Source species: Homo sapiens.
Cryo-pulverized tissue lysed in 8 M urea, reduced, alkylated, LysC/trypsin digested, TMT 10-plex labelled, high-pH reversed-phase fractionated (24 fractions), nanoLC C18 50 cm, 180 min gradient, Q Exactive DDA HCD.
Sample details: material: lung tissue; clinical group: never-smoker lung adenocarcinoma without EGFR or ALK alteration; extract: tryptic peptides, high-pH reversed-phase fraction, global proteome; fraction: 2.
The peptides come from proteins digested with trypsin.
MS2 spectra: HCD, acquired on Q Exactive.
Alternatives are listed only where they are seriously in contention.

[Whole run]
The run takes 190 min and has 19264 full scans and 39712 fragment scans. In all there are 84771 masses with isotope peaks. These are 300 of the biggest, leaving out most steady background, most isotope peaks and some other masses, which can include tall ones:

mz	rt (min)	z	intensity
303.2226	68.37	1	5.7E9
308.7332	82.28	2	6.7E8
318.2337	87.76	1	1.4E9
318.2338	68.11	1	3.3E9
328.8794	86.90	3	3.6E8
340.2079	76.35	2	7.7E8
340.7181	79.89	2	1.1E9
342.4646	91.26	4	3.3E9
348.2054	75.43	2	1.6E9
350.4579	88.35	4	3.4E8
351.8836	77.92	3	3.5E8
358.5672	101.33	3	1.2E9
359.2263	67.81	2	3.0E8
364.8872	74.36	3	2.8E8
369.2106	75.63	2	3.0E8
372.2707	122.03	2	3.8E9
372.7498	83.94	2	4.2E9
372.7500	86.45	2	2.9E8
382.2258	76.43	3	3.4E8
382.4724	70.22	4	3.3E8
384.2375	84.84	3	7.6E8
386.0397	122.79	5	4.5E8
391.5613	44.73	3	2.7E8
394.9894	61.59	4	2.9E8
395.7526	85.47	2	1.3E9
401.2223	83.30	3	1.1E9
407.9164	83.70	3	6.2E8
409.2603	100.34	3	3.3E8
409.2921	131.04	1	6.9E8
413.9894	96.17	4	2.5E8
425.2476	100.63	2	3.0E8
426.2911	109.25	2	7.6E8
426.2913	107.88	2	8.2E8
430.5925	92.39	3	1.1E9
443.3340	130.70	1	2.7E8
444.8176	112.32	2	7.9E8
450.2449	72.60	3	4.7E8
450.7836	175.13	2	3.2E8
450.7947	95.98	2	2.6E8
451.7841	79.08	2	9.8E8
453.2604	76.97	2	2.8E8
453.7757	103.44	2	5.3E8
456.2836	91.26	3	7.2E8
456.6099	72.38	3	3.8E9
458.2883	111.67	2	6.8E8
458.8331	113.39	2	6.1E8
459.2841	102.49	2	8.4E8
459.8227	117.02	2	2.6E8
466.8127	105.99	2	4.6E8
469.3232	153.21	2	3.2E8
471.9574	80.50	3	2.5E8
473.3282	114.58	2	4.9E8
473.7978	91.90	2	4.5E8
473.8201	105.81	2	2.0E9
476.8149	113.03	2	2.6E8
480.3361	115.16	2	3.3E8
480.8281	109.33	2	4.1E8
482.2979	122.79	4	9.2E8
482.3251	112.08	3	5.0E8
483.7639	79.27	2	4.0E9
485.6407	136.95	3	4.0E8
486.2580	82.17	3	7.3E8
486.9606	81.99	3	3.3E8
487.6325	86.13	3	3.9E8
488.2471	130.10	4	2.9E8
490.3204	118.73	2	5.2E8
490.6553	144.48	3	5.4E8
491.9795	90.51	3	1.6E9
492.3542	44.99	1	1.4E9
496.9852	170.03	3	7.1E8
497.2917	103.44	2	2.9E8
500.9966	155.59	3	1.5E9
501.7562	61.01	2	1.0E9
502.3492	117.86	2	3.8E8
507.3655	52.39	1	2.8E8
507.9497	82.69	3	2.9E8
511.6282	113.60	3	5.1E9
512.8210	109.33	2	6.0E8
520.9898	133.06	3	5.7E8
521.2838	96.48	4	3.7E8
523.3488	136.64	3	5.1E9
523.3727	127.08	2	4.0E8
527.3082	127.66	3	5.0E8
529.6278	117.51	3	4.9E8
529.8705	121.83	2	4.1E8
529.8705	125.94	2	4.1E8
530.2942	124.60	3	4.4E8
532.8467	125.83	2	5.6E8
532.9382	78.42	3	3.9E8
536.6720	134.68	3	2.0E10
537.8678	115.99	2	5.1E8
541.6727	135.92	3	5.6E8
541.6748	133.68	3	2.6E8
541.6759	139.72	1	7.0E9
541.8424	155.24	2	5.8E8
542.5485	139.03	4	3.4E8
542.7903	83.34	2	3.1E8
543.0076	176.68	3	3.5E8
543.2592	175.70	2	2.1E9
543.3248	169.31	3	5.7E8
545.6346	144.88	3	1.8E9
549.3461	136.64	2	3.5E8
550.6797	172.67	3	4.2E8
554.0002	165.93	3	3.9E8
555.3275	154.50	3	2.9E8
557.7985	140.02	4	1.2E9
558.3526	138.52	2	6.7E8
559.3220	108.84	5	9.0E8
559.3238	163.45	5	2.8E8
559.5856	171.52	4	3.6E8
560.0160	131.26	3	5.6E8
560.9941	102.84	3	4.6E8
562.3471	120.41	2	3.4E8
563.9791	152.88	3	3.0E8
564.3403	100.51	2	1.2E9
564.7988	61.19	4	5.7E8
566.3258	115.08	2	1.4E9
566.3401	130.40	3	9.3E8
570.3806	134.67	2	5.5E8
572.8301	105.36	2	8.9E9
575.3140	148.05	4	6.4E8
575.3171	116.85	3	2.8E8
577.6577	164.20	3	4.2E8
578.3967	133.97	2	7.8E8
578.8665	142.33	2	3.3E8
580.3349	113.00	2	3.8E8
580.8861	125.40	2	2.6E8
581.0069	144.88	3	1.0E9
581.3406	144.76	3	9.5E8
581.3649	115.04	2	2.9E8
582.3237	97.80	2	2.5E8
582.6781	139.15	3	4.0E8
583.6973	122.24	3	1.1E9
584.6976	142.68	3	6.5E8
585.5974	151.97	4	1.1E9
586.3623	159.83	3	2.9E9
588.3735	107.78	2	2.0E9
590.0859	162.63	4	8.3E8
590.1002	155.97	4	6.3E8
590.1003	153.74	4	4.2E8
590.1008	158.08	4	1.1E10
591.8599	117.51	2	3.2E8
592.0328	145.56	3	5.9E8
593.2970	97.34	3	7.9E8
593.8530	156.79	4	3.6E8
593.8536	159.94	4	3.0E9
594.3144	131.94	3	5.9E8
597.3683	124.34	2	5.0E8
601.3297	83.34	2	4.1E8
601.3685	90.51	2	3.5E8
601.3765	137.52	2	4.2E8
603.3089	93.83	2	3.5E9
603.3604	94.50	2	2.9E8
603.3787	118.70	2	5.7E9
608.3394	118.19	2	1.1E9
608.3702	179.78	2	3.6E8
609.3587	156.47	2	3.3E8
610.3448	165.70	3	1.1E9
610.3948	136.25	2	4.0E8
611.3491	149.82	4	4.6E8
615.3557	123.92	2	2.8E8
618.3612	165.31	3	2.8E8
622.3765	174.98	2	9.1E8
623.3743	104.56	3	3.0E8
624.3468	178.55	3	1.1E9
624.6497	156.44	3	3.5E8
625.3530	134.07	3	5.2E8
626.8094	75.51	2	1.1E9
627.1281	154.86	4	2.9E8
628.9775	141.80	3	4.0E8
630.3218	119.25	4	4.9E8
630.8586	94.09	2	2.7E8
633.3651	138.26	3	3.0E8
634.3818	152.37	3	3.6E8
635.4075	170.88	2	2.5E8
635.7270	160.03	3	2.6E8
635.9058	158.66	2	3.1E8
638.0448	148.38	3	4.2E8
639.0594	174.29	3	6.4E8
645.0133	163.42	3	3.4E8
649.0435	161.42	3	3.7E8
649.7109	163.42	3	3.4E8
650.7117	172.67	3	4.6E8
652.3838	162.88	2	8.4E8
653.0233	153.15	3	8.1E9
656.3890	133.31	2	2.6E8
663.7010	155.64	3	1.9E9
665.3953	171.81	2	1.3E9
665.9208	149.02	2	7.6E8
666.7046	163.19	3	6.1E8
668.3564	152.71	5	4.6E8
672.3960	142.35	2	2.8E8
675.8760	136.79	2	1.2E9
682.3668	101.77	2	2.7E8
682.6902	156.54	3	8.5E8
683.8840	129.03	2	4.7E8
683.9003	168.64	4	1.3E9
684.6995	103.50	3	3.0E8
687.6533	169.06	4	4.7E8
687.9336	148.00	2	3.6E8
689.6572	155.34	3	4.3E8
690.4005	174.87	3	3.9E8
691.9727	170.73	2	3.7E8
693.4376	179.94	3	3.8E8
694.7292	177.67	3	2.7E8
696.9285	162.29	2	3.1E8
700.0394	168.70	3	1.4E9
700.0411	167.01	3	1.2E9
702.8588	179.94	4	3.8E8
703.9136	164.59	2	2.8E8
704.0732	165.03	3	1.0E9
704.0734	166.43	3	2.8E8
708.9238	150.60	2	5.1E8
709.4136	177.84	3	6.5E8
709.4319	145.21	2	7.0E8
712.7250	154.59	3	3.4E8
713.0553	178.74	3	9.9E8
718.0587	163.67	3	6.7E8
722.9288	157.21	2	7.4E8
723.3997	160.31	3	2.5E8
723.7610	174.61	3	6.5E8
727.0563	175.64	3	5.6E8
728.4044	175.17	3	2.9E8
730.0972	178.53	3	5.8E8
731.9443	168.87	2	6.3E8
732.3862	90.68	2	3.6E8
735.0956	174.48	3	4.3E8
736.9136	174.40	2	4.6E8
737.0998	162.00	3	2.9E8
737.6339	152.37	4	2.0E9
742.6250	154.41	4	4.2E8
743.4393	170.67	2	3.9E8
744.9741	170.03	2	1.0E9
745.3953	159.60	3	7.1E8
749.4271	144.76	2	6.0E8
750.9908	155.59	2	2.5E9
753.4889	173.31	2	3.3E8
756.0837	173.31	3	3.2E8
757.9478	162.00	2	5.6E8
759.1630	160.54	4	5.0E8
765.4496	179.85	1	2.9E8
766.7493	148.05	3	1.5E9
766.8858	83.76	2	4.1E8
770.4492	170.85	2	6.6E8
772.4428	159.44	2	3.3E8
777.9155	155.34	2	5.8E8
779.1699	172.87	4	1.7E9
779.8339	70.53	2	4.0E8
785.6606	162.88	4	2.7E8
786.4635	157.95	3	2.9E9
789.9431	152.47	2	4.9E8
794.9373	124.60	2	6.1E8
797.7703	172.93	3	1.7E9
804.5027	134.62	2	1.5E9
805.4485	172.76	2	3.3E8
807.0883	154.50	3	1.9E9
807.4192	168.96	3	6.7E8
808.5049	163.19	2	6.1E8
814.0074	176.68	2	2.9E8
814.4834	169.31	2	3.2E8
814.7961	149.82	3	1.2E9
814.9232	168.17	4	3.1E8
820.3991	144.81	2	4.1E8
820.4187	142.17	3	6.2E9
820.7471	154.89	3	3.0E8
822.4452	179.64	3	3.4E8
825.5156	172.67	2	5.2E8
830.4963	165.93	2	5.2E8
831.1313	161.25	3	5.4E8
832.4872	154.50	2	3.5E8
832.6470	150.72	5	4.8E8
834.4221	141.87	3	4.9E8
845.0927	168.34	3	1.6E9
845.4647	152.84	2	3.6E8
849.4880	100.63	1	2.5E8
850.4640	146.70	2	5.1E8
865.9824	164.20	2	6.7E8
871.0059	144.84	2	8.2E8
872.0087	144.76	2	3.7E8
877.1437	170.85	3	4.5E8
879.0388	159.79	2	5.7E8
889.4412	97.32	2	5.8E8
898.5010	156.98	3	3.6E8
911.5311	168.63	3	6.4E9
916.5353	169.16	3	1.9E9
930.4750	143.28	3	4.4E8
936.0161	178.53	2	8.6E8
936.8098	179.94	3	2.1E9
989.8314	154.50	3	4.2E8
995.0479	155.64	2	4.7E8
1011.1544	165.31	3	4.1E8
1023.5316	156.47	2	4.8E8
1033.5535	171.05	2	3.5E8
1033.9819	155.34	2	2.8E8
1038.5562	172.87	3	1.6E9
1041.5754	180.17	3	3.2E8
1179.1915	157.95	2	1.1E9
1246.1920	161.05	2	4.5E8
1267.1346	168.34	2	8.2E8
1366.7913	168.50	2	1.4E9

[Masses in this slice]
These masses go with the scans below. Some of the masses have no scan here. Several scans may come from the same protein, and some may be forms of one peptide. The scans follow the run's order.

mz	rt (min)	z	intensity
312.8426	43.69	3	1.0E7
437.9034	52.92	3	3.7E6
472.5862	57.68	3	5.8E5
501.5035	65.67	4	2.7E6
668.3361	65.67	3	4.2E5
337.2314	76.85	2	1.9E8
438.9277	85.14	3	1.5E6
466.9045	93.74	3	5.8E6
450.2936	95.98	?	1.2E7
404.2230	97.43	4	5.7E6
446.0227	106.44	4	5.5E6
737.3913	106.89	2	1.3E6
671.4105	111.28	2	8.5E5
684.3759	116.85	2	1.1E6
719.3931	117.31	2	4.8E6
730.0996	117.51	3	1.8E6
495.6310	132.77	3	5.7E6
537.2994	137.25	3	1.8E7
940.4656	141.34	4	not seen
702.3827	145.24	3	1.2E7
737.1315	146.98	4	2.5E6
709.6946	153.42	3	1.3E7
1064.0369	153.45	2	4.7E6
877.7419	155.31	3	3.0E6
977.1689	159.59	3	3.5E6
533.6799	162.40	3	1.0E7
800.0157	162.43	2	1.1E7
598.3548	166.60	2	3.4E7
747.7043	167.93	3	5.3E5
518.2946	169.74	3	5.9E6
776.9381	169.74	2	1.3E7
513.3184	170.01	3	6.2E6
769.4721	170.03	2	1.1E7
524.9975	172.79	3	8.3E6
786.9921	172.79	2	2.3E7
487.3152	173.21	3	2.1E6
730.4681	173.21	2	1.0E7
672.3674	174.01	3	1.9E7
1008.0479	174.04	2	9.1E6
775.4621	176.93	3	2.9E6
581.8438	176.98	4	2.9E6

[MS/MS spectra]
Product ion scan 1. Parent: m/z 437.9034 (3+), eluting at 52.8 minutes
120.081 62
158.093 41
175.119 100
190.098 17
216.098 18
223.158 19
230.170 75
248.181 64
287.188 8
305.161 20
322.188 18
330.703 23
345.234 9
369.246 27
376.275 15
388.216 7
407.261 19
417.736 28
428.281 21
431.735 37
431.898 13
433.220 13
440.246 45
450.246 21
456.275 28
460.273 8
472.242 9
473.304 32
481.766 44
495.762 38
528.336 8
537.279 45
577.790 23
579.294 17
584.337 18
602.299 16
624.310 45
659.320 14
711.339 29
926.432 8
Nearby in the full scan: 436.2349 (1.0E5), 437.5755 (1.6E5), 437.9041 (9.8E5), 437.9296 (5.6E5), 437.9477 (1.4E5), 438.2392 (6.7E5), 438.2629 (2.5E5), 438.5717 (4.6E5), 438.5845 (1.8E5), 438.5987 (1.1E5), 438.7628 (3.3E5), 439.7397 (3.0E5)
Candidate: [TMT6plex]-RSQSSSQFR
Probability: 0.99
Peak annotations:
ion	m/z
F immonium	120.081
y1-NH3	158.093
y1	175.119
int SQ	216.098
intact tag	230.170
y2-NH3	305.161
y2	322.188
b5++	388.216
b6++	431.735
parent-H2O+++	431.898
y3-NH3	433.220
y3	450.246
b2-NH3	456.275
b2	473.304
b7++	495.762
y4	537.279
b3-NH3	584.337
y5	624.310
y6	711.339
y8	926.432

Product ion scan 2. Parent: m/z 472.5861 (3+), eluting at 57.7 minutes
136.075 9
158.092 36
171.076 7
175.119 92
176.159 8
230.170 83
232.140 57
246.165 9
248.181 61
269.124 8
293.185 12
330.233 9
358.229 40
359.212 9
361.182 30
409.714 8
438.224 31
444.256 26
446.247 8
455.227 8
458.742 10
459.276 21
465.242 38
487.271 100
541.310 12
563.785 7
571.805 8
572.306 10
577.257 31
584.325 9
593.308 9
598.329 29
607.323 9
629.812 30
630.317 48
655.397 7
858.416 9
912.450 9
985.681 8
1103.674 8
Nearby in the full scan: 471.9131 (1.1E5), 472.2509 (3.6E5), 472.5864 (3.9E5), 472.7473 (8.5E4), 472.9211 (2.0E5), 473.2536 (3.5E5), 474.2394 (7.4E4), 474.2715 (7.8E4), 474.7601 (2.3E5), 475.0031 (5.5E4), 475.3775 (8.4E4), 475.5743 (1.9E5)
Candidate: [TMT6plex]-QEPVRSEEGR
Probability: 0.99
Peak annotations:
ion	m/z
y1-NH3	158.092
y1	175.119
intact tag	230.170
y2	232.140
a1	330.233
b1	358.229
y3	361.182
a2	459.276
y8++	465.242
b2	487.271
y5	577.257
b3	584.325
y8-NH3	912.450

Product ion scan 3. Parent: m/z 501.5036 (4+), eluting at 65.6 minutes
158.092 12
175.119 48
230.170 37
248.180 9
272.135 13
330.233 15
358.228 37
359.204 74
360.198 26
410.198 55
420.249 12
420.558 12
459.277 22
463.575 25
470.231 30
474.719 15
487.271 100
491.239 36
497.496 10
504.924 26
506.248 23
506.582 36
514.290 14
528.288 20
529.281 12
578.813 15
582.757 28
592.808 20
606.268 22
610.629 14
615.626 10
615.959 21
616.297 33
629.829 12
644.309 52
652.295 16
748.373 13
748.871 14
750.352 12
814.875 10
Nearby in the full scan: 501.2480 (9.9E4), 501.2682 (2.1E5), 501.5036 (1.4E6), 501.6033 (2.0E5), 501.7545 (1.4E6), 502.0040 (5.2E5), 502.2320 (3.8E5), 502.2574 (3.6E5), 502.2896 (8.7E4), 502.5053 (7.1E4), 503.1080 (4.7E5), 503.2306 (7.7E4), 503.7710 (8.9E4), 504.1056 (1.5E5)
Against scan 2, the neutral mass is about 587.25 Da heavier. The peaks in common include scan 2's b1, b2 and y1.
Candidate: [TMT6plex]-QEPVRSEEGRDMANR
Probability: 0.99
Peak annotations:
ion	m/z
y1-NH3	158.092
y1	175.119
intact tag	230.170
y2-NH3	272.135
a1	330.233
b1	358.228
y3	360.198
y7++	410.198
b5++	420.249
a2	459.277
y8++	474.719
b2	487.271
y4	491.239
b11+++	504.924
y13+++	506.248
y13+++ isotope	506.582
b7++	528.288
y10++	582.757
b8++	592.808
y5	606.268
y11-NH3++	652.295
b11-NH3++	748.373
b11-NH3++ isotope	748.871
y13-NH3++	750.352
y14-NH3++	814.875

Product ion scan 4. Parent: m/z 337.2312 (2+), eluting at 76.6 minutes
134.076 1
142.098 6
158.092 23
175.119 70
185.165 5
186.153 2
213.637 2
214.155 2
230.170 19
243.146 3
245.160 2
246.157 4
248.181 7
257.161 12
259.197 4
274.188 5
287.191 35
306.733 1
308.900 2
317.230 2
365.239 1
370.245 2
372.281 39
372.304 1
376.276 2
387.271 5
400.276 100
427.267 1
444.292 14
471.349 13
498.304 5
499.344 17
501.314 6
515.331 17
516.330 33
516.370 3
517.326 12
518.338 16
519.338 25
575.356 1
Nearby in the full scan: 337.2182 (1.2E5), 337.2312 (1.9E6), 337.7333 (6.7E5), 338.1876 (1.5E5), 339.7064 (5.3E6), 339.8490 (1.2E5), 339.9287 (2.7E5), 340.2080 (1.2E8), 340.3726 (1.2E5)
Candidate: no confident match

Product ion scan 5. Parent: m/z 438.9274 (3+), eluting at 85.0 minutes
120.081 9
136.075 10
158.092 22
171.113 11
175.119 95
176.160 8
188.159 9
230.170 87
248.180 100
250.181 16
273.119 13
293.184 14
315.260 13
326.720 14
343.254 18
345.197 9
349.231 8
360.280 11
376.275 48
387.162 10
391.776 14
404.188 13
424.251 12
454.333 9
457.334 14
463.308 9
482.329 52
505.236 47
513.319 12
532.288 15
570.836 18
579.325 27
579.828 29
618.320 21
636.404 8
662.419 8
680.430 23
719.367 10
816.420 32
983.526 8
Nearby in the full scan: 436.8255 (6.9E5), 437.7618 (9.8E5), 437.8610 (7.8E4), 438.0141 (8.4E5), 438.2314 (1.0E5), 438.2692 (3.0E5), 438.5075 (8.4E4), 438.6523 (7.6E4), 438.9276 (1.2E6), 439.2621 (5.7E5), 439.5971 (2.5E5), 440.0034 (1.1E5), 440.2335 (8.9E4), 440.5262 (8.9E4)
Candidate: [TMT6plex]-LRPTITNDR
Probability: 0.99
Peak annotations:
ion	m/z
y1-NH3	158.092
y1	175.119
intact tag	230.170
b2++	250.181
y2-NH3	273.119
a1	315.260
b1	343.254
b4++	349.231
y3-NH3	387.162
y3	404.188
b2-NH3	482.329
y4	505.236
b7++	513.319
b8++	570.836
y5	618.320
b4-NH3	680.430
y6	719.367
y7	816.420

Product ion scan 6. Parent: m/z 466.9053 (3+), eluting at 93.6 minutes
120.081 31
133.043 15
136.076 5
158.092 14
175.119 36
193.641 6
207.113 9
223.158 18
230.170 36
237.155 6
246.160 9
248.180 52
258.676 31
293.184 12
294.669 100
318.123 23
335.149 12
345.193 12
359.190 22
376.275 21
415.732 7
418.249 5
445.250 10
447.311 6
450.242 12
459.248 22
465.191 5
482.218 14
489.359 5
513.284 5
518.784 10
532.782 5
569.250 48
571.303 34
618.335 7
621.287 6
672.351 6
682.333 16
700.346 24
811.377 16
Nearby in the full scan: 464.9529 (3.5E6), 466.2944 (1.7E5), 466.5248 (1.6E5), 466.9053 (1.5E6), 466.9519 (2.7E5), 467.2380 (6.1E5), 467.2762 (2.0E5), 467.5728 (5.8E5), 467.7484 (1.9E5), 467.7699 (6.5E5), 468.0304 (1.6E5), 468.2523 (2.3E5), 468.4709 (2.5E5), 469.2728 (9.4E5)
Candidate: [TMT6plex]-RSDELSFC[Carbamidomethyl]R
Probability: 0.99
Peak annotations:
ion	m/z
F immonium	120.081
C(cam) immonium	133.043
y1-NH3	158.092
y1	175.119
b1++	193.641
intact tag	230.170
b2++	237.155
b3++	294.669
y2-NH3	318.123
y2	335.149
b4++	359.190
b5++	415.732
b6-H2O++	450.242
b6++	459.248
y3-NH3	465.191
y3	482.218
b7++	532.782
y4	569.250
b3-NH3	571.303
y5	682.333
b4-NH3	700.346
y6	811.377

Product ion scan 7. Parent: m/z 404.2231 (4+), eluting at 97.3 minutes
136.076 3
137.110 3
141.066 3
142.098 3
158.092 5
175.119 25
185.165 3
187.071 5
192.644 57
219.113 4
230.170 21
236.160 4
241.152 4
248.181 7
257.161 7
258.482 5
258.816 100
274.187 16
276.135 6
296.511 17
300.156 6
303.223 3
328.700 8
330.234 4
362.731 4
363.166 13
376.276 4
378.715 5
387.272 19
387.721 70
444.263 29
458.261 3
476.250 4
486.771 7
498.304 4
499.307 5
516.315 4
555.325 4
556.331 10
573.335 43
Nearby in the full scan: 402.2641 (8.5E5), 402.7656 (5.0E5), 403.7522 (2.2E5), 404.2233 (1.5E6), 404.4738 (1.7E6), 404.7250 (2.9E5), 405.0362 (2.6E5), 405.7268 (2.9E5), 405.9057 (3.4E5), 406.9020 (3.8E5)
Candidate: [TMT6plex]-M[Oxidation]ISGMYLGEIVR
Probability: 0.50
Other possibilities: [TMT6plex]-MISGM[Oxidation]YLGEIVR [0.40]
Peak annotations (top candidate):
ion	m/z
Y immonium	136.076
y1-NH3	158.092
y1	175.119
intact tag	230.170
y2-NH3	257.161
y2	274.187
int LGE	300.156
y3	387.272
y4-H2O	498.304
y4	516.315
y5-H2O	555.325
y5	573.335

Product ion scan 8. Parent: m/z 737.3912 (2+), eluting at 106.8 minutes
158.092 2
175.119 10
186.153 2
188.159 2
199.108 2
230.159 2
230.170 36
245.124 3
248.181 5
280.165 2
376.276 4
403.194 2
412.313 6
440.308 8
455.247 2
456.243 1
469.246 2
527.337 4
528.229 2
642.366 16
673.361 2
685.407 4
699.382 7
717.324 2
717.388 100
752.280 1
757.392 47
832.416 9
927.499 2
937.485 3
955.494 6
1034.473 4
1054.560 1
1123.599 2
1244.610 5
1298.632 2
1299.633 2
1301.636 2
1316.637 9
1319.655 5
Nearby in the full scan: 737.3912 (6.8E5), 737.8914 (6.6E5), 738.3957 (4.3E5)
Candidate: [TMT6plex]-PLSDDPTVSASR
Probability: 0.99
Peak annotations:
ion	m/z
y1-NH3	158.092
y1	175.119
int PT	199.108
intact tag	230.170
y2-NH3	245.124
y4-NH3	403.194
a2	412.313
b2	440.308
int PTVSA	456.243
b3	527.337
b4	642.366
y7-H2O	699.382
y7	717.388
b5	757.392
y8	832.416
a7	927.499
b7-H2O	937.485
b7	955.494
y10	1034.473
b8	1054.560

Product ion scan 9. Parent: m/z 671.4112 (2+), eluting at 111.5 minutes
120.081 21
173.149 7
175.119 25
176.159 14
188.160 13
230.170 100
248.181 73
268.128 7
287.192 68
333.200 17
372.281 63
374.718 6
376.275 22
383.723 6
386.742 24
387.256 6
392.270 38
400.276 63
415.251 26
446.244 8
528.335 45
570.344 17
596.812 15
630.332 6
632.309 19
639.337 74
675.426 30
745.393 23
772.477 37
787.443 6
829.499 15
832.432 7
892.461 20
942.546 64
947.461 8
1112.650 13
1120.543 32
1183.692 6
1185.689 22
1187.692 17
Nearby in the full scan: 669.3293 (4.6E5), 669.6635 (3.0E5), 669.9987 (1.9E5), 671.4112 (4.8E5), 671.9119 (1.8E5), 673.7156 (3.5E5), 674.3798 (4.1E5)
Candidate: unknown

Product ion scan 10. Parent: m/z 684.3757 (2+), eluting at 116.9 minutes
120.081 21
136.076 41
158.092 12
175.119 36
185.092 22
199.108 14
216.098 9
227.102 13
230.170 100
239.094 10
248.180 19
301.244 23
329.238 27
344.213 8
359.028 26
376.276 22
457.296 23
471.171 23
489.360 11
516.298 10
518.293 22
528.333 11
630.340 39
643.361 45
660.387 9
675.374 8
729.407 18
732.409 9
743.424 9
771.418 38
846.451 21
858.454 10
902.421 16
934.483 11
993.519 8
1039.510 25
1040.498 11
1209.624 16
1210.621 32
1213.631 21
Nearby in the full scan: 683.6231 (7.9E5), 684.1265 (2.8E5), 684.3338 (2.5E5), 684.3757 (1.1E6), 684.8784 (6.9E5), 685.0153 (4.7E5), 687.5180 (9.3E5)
Candidate: [TMT6plex]-VSSQTNFLSR
Probability: 0.99
Peak annotations:
ion	m/z
F immonium	120.081
y1-NH3	158.092
y1	175.119
intact tag	230.170
a1	301.244
b1	329.238
parent-H2O++	675.374
b5	732.409
b6	846.451
b7	993.519
y9	1039.510

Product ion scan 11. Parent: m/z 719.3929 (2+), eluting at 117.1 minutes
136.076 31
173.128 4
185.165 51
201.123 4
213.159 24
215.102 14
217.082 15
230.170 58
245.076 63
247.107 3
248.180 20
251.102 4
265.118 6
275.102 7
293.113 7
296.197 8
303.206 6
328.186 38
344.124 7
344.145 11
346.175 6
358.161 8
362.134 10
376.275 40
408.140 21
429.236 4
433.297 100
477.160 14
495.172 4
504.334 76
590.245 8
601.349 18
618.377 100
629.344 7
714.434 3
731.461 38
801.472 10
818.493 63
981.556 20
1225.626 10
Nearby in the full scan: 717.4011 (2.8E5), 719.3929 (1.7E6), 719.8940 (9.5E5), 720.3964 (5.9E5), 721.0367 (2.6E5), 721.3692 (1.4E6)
Candidate: LVDEYSLNAGK[TMT6plex]
Probability: 0.99
Peak annotations:
ion	m/z
Y immonium	136.076
int SL-CO	173.128
a2	185.165
int SL	201.123
b2	213.159
int VD	215.102
int DE-CO	217.082
intact tag	230.170
int DE	245.076
int YS	251.102
int EY-CO	265.118
int EY-H2O	275.102
int EY	293.113
b3	328.186
int VDE	344.145
y1	376.275
int DEY	408.140
y2	433.297
int DEYS	495.172
y3	504.334
y4-NH3	601.349
y4	618.377
y5-NH3	714.434
y5	731.461
y6-NH3	801.472
y6	818.493
y7	981.556
y9	1225.626

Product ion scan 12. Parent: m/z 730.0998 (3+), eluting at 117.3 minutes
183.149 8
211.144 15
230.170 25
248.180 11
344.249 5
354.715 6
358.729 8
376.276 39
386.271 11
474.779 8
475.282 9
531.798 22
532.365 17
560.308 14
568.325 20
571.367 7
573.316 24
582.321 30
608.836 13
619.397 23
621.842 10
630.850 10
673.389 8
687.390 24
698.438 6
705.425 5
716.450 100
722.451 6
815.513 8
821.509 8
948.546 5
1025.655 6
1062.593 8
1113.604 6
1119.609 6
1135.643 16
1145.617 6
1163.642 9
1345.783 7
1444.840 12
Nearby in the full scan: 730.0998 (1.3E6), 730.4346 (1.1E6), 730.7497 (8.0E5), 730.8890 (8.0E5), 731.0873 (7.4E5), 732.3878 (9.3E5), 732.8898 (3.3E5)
Candidate: [TMT6plex]-RPPAAPENTPLVPSGVK[TMT6plex]
Probability: 0.99
Peak annotations:
ion	m/z
int PL-CO	183.149
int PL	211.144
intact tag	230.170
y5++	358.729
y1	376.276
b1	386.271
b7++	474.779
b7++ isotope	475.282
b8++	531.798
y3	532.365
b9-H2O++	573.316
b9++	582.321
y4	619.397
b10-H2O++	621.842
b10++	630.850
b11++	687.390
y5-H2O	698.438
b5-NH3	705.425
y5	716.450
b5	722.451
y6	815.513
b7	948.546
y8	1025.655
b8	1062.593
a9	1135.643
b9-H2O	1145.617
b9	1163.642

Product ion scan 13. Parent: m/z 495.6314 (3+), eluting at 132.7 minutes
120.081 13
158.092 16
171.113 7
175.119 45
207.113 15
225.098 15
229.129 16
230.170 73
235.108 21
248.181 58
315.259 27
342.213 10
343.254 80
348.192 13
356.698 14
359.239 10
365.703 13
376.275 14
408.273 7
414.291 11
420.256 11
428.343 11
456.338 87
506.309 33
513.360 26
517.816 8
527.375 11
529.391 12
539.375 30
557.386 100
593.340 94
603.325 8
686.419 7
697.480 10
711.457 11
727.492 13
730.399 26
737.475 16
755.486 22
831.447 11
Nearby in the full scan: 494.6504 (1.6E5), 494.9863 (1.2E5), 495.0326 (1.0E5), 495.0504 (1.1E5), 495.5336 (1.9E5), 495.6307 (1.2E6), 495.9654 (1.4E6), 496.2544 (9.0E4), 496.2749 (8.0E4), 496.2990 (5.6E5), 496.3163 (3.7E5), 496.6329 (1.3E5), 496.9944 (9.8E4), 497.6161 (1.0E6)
Candidate: [TMT6plex]-LLTPTHSFLAR
Probability: 0.99
Peak annotations:
ion	m/z
F immonium	120.081
y1-NH3	158.092
y1	175.119
int SF-CO	207.113
int HS	225.098
y2-NH3	229.129
intact tag	230.170
int SF	235.108
a1	315.259
y3-NH3	342.213
b1	343.254
int SFL	348.192
y6-H2O++	356.698
y3	359.239
y6++	365.703
a2	428.343
b2	456.338
y4	506.309
a3	529.391
b3-H2O	539.375
b3	557.386
y5	593.340
a5	727.492
y6	730.399
b5-H2O	737.475
b5	755.486
y7	831.447

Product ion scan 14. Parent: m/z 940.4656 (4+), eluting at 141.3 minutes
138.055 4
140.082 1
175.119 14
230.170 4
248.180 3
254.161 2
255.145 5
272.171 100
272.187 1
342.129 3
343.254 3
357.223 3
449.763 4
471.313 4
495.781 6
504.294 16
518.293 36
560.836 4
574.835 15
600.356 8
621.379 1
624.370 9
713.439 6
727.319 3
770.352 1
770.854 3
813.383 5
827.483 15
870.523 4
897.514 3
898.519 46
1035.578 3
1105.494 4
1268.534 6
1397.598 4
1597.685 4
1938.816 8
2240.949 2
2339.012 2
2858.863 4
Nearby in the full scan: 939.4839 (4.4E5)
Candidate: [TMT6plex]-LQELNAHIVVSDPEDITDC[Carbamidomethyl]PRTPDTPNNDPR at M+1
Probability: 0.90
Peak annotations:
ion	m/z
y1	175.119
intact tag	230.170
y2-H2O	254.161
y2-NH3	255.145
y2	272.171
int DPE	342.129
b1	343.254
b2	471.313
b7++	518.293
b8++	574.835
b3	600.356
b9++	624.370
b4	713.439
y13++	770.352
y13++ isotope	770.854
y7	813.383
b5	827.483
a6	870.523
b6	898.519
b7	1035.578
y19++	1105.494

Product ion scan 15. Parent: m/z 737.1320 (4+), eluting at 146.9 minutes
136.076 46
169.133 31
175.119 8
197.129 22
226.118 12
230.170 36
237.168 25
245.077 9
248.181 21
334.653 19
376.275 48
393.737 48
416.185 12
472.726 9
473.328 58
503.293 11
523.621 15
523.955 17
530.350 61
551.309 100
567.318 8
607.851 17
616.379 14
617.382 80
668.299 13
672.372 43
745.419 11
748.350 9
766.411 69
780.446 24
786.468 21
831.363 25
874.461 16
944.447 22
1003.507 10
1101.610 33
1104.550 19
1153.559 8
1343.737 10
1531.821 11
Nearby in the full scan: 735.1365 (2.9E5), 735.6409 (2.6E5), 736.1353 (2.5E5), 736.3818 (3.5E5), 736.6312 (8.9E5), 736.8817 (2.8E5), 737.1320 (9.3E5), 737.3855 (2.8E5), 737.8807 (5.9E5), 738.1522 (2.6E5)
Candidate: [TMT6plex]-RSVVDSLDIESM[Oxidation]TIEDEYSGPK[TMT6plex] at M+1
Probability: 0.90
Peak annotations:
ion	m/z
Y immonium	136.076
intact tag	230.170
y2++	237.168
int ED	245.077
y1	376.275
b5++	393.737
y2	473.328
y3	530.350
b8++	551.309
b9++	607.851
y4	617.382
b10++	672.372
y5	780.446
b5	786.468
b8	1101.610
y8	1153.559
b10	1343.737

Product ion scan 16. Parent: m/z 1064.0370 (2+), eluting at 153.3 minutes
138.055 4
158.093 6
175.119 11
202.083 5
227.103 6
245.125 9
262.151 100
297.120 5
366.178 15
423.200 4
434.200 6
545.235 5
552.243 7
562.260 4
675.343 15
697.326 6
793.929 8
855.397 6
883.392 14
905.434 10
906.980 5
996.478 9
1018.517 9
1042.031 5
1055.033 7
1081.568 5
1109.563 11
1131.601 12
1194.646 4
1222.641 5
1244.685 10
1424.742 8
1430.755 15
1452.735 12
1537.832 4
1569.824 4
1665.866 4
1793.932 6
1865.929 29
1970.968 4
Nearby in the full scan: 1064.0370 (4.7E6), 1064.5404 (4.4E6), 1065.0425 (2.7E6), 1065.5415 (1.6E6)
Candidate: [Acetyl]-ASNPERGEILLTELQGDSR
Probability: 0.99
Peak annotations:
ion	m/z
y1-NH3	158.093
y1	175.119
int SN	202.083
int PE	227.103
y2-NH3	245.125
y2	262.151
b3-H2O	297.120
y4	434.200
y5-NH3	545.235
y5	562.260
y6	675.343
b6	697.326
y14++	793.929
a8	855.397
b8	883.392
y8	905.434
y16++	906.980
b9	996.478
y9	1018.517
parent-H2O++	1055.033
a10	1081.568
b10	1109.563
y10	1131.601
a11	1194.646
b11	1222.641
y11	1244.685
a13	1424.742
y13	1430.755
b13	1452.735
y14-NH3	1569.824
b17	1865.929

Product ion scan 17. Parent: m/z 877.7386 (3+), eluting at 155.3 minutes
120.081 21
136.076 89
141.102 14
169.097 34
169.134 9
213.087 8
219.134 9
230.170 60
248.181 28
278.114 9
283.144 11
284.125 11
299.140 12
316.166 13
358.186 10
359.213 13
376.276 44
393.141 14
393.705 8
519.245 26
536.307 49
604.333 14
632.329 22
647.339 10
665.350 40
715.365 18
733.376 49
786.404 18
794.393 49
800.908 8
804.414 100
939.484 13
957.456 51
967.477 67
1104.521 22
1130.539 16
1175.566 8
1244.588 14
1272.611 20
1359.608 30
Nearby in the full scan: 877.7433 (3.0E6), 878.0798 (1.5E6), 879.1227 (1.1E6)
Candidate: [TMT6plex]-EC[Carbamidomethyl]LTAYYNDPAFYEEC[Carbamidomethyl]K[TMT6plex]
Probability: 0.90
Peak annotations:
ion	m/z
F immonium	120.081
Y immonium	136.076
int PA-CO	141.102
int PA	169.097
int DP	213.087
intact tag	230.170
int YN	278.114
int DPA	284.125
int PAF	316.166
b1	359.213
y1	376.276
int YND	393.141
b2	519.245
y2	536.307
a3	604.333
b3	632.329
y3-H2O	647.339
y3	665.350
b4-H2O	715.365
b4	733.376
b5-H2O	786.404
y4	794.393
b5	804.414
a6	939.484
y5	957.456
b6	967.477
y6	1104.521
b7	1130.539
y7	1175.566
b8	1244.588
y8	1272.611
b9	1359.608

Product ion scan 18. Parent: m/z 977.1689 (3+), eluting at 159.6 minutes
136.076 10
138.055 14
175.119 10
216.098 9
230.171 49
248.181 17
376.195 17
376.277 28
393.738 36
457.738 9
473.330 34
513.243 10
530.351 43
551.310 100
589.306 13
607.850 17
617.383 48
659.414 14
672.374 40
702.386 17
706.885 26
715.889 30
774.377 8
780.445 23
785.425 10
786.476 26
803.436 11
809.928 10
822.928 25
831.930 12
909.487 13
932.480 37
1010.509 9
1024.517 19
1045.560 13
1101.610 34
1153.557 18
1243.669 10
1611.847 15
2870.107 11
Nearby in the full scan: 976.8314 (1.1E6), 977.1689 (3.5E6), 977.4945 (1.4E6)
Candidate: [TMT6plex]-RSVVDSLDIESMTIEDEYSGPK[TMT6plex] at M+1
Probability: 0.99
Peak annotations:
ion	m/z
Y immonium	136.076
intact tag	230.171
y1	376.277
b5++	393.738
y2	473.330
y3	530.351
b8++	551.310
b9++	607.850
y4	617.383
b10++	672.374
b11-H2O++	706.885
b11++	715.889
y5	780.445
b13-H2O++	822.928
b13++	831.930
y6	909.487
b16++	1010.509
y7	1024.517
b8	1101.610
y8	1153.557

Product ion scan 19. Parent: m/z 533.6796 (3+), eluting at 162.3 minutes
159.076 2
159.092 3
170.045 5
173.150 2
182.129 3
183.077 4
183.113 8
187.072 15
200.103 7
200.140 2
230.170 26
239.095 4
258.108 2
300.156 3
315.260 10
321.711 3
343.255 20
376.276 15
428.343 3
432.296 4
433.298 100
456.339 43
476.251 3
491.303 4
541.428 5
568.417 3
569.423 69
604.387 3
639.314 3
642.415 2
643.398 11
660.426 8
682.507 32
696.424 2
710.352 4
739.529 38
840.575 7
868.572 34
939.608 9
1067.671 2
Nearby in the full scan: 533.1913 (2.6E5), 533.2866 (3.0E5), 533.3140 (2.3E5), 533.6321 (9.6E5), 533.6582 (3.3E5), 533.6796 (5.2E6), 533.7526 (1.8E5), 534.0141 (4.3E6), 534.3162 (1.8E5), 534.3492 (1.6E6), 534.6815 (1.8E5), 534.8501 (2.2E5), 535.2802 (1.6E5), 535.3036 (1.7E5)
Candidate: [TMT6plex]-ILLLGEAQVGK[TMT6plex]
Probability: 0.99
Peak annotations:
ion	m/z
int GE-CO	159.076
int GE	187.072
int AQ	200.103
intact tag	230.170
int GEA	258.108
int LGE	300.156
a1	315.260
b1	343.255
y1	376.276
a2	428.343
y2	433.298
b2	456.339
a3	541.428
b3	569.423
y4-H2O	642.415
y4-NH3	643.398
y4	660.426
b4	682.507
b5	739.529
a6	840.575
b6	868.572
b7	939.608
b8	1067.671

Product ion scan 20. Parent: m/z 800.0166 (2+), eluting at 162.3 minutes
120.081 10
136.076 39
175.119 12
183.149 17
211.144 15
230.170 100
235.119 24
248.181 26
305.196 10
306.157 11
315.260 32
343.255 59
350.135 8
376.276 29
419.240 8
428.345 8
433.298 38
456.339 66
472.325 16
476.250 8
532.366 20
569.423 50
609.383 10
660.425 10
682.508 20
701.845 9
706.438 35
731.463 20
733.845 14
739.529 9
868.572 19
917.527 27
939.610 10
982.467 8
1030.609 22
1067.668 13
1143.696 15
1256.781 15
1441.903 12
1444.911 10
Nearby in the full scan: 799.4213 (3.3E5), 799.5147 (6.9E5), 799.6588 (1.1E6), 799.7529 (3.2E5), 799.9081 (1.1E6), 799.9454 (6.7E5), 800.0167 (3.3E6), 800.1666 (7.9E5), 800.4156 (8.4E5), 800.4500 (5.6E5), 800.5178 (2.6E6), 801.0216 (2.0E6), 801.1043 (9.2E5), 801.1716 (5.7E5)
Same neutral mass as scan 19, in a different charge state and at about the same time. Shared peaks include scan 19's b4, b5, b6, b7, b8, y1, y2 and y4.
Candidate: [TMT6plex]-ILLLGEAQVGK[TMT6plex]
Probability: 0.99
Peak annotations:
ion	m/z
intact tag	230.170
a1	315.260
b1	343.255
y1	376.276
a2	428.345
y2	433.298
b2	456.339
y3	532.366
b3	569.423
y4	660.425
b4	682.508
y5	731.463
b5	739.529
b6	868.572
y7	917.527
b7	939.610
y8	1030.609
b8	1067.668
y9	1143.696
y10	1256.781

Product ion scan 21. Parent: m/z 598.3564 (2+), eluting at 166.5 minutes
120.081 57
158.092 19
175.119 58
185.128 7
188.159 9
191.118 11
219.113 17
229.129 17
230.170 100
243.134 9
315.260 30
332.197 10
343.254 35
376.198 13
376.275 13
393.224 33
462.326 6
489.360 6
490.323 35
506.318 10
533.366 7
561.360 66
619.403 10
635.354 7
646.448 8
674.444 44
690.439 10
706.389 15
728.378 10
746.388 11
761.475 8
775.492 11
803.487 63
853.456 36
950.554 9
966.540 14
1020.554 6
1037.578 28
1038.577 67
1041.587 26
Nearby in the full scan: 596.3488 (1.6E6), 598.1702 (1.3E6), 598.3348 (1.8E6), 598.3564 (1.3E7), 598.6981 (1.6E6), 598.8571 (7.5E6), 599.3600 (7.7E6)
Candidate: [TMT6plex]-LFALEFAR
Probability: 0.99
Peak annotations:
ion	m/z
F immonium	120.081
y1-NH3	158.092
y1	175.119
int AL	185.128
int FA-CO	191.118
int FA	219.113
y2-NH3	229.129
intact tag	230.170
int LE	243.134
a1	315.260
int FAL	332.197
b1	343.254
y3-NH3	376.198
y3	393.224
a2	462.326
b2	490.323
a3	533.366
b3	561.360
y5	635.354
a4	646.448
b4	674.444
y6	706.389
a5	775.492
b5	803.487
y7	853.456
b6	950.554

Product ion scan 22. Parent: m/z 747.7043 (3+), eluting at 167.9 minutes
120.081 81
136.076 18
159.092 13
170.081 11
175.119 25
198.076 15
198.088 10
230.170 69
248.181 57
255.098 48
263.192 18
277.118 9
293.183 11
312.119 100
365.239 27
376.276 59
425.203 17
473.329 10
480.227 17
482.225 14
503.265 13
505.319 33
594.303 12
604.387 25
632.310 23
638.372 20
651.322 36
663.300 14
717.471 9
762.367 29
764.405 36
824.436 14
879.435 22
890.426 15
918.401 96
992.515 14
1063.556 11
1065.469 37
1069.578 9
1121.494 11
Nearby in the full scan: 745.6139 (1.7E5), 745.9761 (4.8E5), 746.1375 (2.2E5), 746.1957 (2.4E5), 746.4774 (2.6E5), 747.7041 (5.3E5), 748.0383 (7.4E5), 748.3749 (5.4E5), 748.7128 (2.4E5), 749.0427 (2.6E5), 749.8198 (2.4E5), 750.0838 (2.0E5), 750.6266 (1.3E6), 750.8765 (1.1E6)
Candidate: [TMT6plex]-DGTENGDFLALDLGGTNFR
Probability: 0.99
Peak annotations:
ion	m/z
F immonium	120.081
y1	175.119
intact tag	230.170
b3	503.265
y5	594.303
b4	632.310
y6	651.322
y7	764.405
y8	879.435
b7	918.401
y9	992.515
y10	1063.556
b8	1065.469

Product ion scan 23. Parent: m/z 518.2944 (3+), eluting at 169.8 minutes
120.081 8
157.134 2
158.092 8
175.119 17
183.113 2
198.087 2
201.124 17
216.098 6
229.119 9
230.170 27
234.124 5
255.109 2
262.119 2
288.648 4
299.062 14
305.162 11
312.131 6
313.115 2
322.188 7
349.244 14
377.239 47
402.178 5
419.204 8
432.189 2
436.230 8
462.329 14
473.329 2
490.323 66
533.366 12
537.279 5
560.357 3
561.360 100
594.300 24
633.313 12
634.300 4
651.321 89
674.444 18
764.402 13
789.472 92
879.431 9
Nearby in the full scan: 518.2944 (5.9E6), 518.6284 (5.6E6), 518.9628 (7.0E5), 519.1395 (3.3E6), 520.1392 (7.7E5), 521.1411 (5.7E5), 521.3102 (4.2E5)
Relative to scan 22, the neutral mass is about 688.23 Da lighter. Shared peaks include that scan's y1, y5, y6, y7 and y8. Shifted by that mass: that scan's b8 to 377.239 (b1 here).
Candidate: [TMT6plex]-FLALDLGGTNFR
Probability: 0.99
Peak annotations:
ion	m/z
F immonium	120.081
y1-NH3	158.092
y1	175.119
int TN-H2O	198.087
int LD-CO	201.124
int TN	216.098
int LD	229.119
intact tag	230.170
int NF-CO	234.124
int NF	262.119
y5-H2O++	288.648
y2-NH3	305.162
y2	322.188
a1	349.244
b1	377.239
y3-NH3	419.204
y3	436.230
a2	462.329
b2	490.323
a3	533.366
y4	537.279
b3	561.360
y5	594.300
y6-H2O	633.313
y6-NH3	634.300
y6	651.321
b4	674.444
y7	764.402
b5	789.472
y8	879.431

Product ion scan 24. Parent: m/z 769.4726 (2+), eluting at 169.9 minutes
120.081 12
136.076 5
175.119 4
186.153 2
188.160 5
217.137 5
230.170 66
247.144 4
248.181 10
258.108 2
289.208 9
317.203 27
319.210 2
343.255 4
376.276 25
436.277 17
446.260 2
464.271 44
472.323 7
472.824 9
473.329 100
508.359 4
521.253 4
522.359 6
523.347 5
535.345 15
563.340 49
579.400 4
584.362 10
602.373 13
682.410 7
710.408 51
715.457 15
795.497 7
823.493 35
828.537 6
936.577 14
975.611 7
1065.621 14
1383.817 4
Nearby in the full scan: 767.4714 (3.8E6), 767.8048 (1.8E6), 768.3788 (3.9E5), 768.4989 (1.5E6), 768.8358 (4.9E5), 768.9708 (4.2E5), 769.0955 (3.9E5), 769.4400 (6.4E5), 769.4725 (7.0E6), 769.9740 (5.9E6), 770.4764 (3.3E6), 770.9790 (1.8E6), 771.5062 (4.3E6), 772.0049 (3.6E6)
Candidate: [TMT6plex]-SFVFILEPK[TMT6plex]
Probability: 0.99
Peak annotations:
ion	m/z
F immonium	120.081
intact tag	230.170
int FV	247.144
a1	289.208
b1	317.203
y1	376.276
a2	436.277
b2-H2O	446.260
b2	464.271
y2	473.329
a3	535.345
b3	563.340
y3-H2O	584.362
y3	602.373
a4	682.410
b4	710.408
y4	715.457
a5	795.497
b5	823.493
y5	828.537
b6	936.577
y6	975.611
b7	1065.621

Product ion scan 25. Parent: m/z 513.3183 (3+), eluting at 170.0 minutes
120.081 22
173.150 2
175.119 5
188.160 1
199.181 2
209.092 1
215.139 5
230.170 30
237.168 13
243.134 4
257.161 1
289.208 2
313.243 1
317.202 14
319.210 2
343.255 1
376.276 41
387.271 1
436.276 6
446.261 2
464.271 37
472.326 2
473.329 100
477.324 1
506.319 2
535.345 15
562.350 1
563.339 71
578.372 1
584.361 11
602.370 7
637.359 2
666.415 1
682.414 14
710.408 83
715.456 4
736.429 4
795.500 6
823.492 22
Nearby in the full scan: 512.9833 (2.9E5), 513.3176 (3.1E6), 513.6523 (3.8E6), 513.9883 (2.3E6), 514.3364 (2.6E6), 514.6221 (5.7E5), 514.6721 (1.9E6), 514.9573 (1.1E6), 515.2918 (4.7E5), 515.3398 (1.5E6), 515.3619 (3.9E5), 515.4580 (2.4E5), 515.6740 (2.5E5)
The same neutral mass as scan 24, in a different charge state and at about the same time. Recurring here: scan 24's b2, b3, b4, b5, y1, y2, y3 and y4.
Candidate: [TMT6plex]-SFVFILEPK[TMT6plex]
Probability: 0.99
Peak annotations:
ion	m/z
F immonium	120.081
int LE-CO	215.139
intact tag	230.170
y2++	237.168
int LE	243.134
a1	289.208
b1	317.202
y1	376.276
a2	436.276
b2-H2O	446.261
b2	464.271
y2	473.329
a3	535.345
b3	563.339
y3-H2O	584.361
y3	602.370
a4	682.414
b4	710.408
y4	715.456
a5	795.500
b5	823.492

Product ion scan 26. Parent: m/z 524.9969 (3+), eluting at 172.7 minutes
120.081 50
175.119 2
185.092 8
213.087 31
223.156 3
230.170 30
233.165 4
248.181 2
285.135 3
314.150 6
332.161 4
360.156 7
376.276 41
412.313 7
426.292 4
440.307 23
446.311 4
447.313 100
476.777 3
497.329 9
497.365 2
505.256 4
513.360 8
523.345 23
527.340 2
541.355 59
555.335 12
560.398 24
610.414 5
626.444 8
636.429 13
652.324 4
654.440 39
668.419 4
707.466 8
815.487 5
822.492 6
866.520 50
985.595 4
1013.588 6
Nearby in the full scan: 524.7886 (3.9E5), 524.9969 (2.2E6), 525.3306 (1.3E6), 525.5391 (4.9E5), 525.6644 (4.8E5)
Candidate: [TMT6plex]-PLTLPDFLAK[TMT6plex]
Probability: 0.99
Peak annotations:
ion	m/z
F immonium	120.081
int PD-CO	185.092
int PD	213.087
intact tag	230.170
int PDF	360.156
y1	376.276
a2	412.313
b2	440.307
y2	447.313
a3	513.360
b3-H2O	523.345
b3	541.355
y3	560.398
a4	626.444
b4-H2O	636.429
b4	654.440
y4	707.466
y5	822.492
b6	866.520
a7	985.595
b7	1013.588

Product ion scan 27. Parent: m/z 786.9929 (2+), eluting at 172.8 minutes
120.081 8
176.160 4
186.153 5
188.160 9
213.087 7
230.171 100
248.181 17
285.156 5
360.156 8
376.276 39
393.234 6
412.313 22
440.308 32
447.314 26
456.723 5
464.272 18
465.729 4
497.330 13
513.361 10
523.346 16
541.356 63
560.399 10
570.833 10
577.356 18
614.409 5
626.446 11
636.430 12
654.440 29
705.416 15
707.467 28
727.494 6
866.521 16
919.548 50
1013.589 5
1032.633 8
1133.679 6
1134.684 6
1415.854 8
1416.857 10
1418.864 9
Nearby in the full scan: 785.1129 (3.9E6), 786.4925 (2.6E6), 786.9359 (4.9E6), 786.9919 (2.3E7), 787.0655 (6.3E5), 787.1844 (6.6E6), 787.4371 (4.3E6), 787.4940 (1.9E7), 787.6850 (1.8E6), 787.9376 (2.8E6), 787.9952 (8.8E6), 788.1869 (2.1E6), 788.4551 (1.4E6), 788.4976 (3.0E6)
The same neutral mass as scan 26, at another charge and at about the same time. The peaks in common include that scan's b3, b4, b6, b7, y1, y2, y3 and y4.
Candidate: [TMT6plex]-PLTLPDFLAK[TMT6plex]
Probability: 0.99
Peak annotations:
ion	m/z
F immonium	120.081
int PD	213.087
intact tag	230.171
int PDF	360.156
y1	376.276
a2	412.313
b2	440.308
y2	447.314
a3	513.361
b3-H2O	523.346
b3	541.356
y3	560.399
a4	626.446
b4-H2O	636.430
b4	654.440
y4	707.467
b6	866.521
y6	919.548
b7	1013.589
y7	1032.633
y8	1133.679
y8 isotope	1134.684

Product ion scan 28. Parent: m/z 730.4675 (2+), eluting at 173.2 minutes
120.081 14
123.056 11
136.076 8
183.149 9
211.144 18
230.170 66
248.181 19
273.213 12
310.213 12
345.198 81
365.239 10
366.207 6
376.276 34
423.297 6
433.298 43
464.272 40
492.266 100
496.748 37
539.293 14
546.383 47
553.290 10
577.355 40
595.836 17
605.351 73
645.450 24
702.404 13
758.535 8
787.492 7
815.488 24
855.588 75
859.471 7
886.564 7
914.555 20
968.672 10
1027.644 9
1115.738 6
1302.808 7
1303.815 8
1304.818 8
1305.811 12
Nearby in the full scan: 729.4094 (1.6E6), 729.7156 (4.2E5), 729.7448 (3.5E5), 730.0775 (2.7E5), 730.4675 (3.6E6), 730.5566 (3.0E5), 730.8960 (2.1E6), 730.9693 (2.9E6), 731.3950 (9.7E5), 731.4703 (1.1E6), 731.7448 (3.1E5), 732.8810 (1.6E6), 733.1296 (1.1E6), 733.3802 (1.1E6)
Candidate: [TMT6plex]-DFLPLVLGK[TMT6plex]
Probability: 0.99
Peak annotations:
ion	m/z
F immonium	120.081
int LP-CO	183.149
int LP	211.144
intact tag	230.170
int PLV	310.213
b1	345.198
y1	376.276
int LPLV	423.297
y2	433.298
a2	464.272
b2	492.266
y3	546.383
a3	577.355
b3	605.351
y4	645.450
b4	702.404
y5	758.535
a5	787.492
b5	815.488
y6	855.588
a6	886.564
b6	914.555
y7	968.672
b7	1027.644
y8	1115.738

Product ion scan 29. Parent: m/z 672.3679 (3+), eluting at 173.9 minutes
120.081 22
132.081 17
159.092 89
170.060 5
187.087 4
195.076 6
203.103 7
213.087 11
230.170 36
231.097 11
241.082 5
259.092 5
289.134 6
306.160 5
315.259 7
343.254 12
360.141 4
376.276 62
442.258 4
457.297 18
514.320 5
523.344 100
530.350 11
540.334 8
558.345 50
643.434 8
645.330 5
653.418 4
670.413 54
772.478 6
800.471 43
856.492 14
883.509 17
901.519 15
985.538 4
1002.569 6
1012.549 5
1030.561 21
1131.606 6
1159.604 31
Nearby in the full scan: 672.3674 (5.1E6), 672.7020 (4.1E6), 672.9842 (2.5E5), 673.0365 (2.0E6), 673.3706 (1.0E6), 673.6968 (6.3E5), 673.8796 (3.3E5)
Candidate: [TMT6plex]-LNTLETEEWFFK[TMT6plex]
Probability: 0.99
Peak annotations:
ion	m/z
F immonium	120.081
W immonium	159.092
int ET-CO	203.103
int ET-H2O	213.087
intact tag	230.170
int ET	231.097
int EE-H2O	241.082
int EE	259.092
a1	315.259
b1	343.254
int ETE	360.141
y1	376.276
b2	457.297
y2	523.344
a3	530.350
b3-H2O	540.334
b3	558.345
b4-H2O	653.418
y3	670.413
a5	772.478
b5	800.471
y4	856.492
b6-H2O	883.509
b6	901.519
y5	985.538
a7	1002.569
b7-H2O	1012.549
b7	1030.561
a8	1131.606
b8	1159.604

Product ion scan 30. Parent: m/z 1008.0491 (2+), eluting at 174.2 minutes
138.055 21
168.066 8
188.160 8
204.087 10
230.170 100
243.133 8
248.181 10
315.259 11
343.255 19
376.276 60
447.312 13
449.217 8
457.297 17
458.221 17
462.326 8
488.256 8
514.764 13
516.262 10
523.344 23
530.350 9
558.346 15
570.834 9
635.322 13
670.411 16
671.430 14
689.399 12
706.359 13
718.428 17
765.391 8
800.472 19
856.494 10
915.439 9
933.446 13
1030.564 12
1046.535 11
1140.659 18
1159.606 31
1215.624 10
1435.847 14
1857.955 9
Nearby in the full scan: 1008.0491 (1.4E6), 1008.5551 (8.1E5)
Same neutral mass as scan 29, at another charge and at about the same time. Shared peaks include scan 29's b3, b5, b7, b8, y1, y2, y3 and y4.
Candidate: [TMT6plex]-LNTLETEEWFFK[TMT6plex]
Probability: 0.99
Peak annotations:
ion	m/z
intact tag	230.170
int LE	243.133
a1	315.259
b1	343.255
y1	376.276
b2	457.297
y2	523.344
a3	530.350
b3	558.346
y3	670.411
b4	671.430
b5	800.472
y4	856.494
b7	1030.564
b8	1159.606
y7	1215.624

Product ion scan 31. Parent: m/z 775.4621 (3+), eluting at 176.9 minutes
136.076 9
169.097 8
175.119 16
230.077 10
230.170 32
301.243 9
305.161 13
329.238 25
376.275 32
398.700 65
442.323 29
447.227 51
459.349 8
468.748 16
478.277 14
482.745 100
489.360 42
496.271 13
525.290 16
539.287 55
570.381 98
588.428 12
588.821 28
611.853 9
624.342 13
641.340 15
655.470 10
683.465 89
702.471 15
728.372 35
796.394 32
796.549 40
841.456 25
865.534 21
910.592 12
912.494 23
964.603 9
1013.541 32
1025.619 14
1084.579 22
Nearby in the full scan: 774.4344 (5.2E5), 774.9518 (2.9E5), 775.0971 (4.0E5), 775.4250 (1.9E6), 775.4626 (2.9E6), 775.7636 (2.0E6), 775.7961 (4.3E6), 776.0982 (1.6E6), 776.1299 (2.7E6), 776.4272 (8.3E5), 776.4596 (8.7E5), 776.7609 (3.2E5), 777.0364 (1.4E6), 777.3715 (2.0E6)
Candidate: [TMT6plex]-EHWNPAIVALVYNVLK[TMT6plex]
Probability: 0.90
Peak annotations:
ion	m/z
Y immonium	136.076
int PA	169.097
intact tag	230.170
y1	376.275
b4++	398.700
b5++	447.227
b6++	482.745
y2	489.360
b2	496.271
b7++	539.287
y3	588.428
b8++	588.821
b9++	624.342
y4	702.471
b4	796.394
y5	865.534
y6	964.603

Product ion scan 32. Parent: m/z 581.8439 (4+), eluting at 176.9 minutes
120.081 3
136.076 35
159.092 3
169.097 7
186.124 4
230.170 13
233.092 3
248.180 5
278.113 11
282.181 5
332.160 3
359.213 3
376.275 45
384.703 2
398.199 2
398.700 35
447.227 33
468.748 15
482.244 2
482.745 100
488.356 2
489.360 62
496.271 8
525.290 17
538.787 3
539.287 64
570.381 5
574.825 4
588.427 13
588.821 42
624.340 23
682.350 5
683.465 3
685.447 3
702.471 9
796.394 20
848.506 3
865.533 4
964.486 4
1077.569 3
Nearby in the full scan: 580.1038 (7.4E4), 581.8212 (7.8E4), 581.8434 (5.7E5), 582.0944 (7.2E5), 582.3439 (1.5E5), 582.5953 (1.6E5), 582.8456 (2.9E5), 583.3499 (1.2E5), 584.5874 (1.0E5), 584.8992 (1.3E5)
Same neutral mass as scan 31, at another charge and at about the same time. Recurring here: that scan's b7++, b8++, b9++, y1, y2, y3, y4 and y5.
Candidate: [TMT6plex]-EHWNPAIVALVYNVLK[TMT6plex]
Probability: 0.99
Peak annotations:
ion	m/z
Y immonium	136.076
W immonium	159.092
int PA	169.097
intact tag	230.170
int YN	278.113
int PAI	282.181
b1	359.213
y1	376.275
b4++	398.700
b5++	447.227
b6++	482.745
y2	489.360
b2	496.271
b7++	539.287
y3	588.427
b8++	588.821
b9++	624.340
b3	682.350
y4-NH3	685.447
y4	702.471
b4	796.394
y5-NH3	848.506
y5	865.533
b6	964.486
b7	1077.569

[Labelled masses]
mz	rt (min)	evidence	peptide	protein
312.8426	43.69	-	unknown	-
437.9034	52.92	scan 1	[TMT6plex]-RSQSSSQFR	PPP2R5E
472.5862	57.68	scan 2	[TMT6plex]-QEPVRSEEGR	RHOC
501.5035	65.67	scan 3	[TMT6plex]-QEPVRSEEGRDMANR	RHOC
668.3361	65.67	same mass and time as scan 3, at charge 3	[TMT6plex]-QEPVRSEEGRDMANR	RHOC
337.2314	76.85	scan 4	unknown	-
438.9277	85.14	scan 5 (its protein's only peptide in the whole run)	[TMT6plex]-LRPTITNDR	BAIAP2L2 (rests on one peptide)
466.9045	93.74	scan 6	[TMT6plex]-RSDELSFC[Carbamidomethyl]R	PLCG2
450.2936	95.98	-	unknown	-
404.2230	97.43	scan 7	[TMT6plex]-M[Oxidation]ISGMYLGEIVR (site uncertain)	HK1 (or a close relative)
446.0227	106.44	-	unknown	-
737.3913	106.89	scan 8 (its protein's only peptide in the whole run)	[TMT6plex]-PLSDDPTVSASR	PSMG2 (rests on one peptide)
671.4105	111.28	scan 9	unknown	-
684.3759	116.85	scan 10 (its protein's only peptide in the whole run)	[TMT6plex]-VSSQTNFLSR	SGMS2 (rests on one peptide)
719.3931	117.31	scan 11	LVDEYSLNAGK[TMT6plex]	HK1
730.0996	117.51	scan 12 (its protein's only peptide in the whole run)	[TMT6plex]-RPPAAPENTPLVPSGVK[TMT6plex]	PRRC2A (rests on one peptide)
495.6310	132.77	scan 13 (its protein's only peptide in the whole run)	[TMT6plex]-LLTPTHSFLAR	MAP7 (rests on one peptide)
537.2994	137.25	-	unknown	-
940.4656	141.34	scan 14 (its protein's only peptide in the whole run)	[TMT6plex]-LQELNAHIVVSDPEDITDC[Carbamidomethyl]PRTPDTPNNDPR at M+1	PKN2 (rests on one peptide)
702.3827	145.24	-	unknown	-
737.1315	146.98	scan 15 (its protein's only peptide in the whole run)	[TMT6plex]-RSVVDSLDIESM[Oxidation]TIEDEYSGPK[TMT6plex] at M+1	PPP5C (rests on one peptide)
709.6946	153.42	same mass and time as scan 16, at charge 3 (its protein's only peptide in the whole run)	[Acetyl]-ASNPERGEILLTELQGDSR	PKN2 (rests on one peptide)
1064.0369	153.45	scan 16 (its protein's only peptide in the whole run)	[Acetyl]-ASNPERGEILLTELQGDSR	PKN2 (rests on one peptide)
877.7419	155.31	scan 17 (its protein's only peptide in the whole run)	[TMT6plex]-EC[Carbamidomethyl]LTAYYNDPAFYEEC[Carbamidomethyl]K[TMT6plex]	CMC1 (rests on one peptide)
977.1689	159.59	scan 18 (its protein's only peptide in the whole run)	[TMT6plex]-RSVVDSLDIESMTIEDEYSGPK[TMT6plex] at M+1	PPP5C (rests on one peptide)
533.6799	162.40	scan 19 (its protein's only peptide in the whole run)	[TMT6plex]-ILLLGEAQVGK[TMT6plex]	RHOT2 (rests on one peptide)
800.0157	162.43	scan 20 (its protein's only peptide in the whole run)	[TMT6plex]-ILLLGEAQVGK[TMT6plex]	RHOT2 (rests on one peptide)
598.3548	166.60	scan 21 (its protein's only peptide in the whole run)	[TMT6plex]-LFALEFAR	RDH10 (rests on one peptide)
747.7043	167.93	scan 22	[TMT6plex]-DGTENGDFLALDLGGTNFR	HK1
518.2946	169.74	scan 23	[TMT6plex]-FLALDLGGTNFR	HK1 (or a close relative)
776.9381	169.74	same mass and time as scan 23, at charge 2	[TMT6plex]-FLALDLGGTNFR	HK1 (or a close relative)
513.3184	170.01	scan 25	[TMT6plex]-SFVFILEPK[TMT6plex]	PLCG2
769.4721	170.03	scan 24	[TMT6plex]-SFVFILEPK[TMT6plex]	PLCG2
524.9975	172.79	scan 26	[TMT6plex]-PLTLPDFLAK[TMT6plex]	ADA
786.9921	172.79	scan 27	[TMT6plex]-PLTLPDFLAK[TMT6plex]	ADA
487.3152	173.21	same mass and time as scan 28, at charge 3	[TMT6plex]-DFLPLVLGK[TMT6plex]	EPX
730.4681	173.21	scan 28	[TMT6plex]-DFLPLVLGK[TMT6plex]	EPX
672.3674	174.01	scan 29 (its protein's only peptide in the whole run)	[TMT6plex]-LNTLETEEWFFK[TMT6plex]	LYN (rests on one peptide)
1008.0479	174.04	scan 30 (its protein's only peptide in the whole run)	[TMT6plex]-LNTLETEEWFFK[TMT6plex]	LYN (rests on one peptide)
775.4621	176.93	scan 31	[TMT6plex]-EHWNPAIVALVYNVLK[TMT6plex]	PPP2R5E
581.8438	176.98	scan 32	[TMT6plex]-EHWNPAIVALVYNVLK[TMT6plex]	PPP2R5E

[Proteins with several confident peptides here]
- Scans 1, 31 and 32: 2 peptides of Serine/threonine-protein phosphatase 2A 56 kDa regulatory subunit epsilon isoform (PPP2R5E, Q16537). These scans cover residues 29-37 and 397-412 of its 467 residues.
- Scans 2 and 3: 2 peptides of Rho-related GTP-binding protein RhoC (RHOC, P08134). These scans cover residues 136-150 of its 193 residues.
- Scans 6, 24 and 25: 2 peptides of 1-phosphatidylinositol 4,5-bisphosphate phosphodiesterase gamma-2 (PLCG2, P16885). These scans cover residues 784-792 and 871-879 of its 1265 residues.
- Scans 7, 11, 22 and 23: 4 peptides of Hexokinase-1 (HK1, P19367). These scans cover residues 521-539, 728-738 and 744-755 of its 917 residues. 2 of the peptides could also come from a close relative.
- Scans 14 and 16: 2 peptides of Serine/threonine-protein kinase N2 (PKN2, Q16513). These scans cover residues 2-20 and 100-130 of its 984 residues.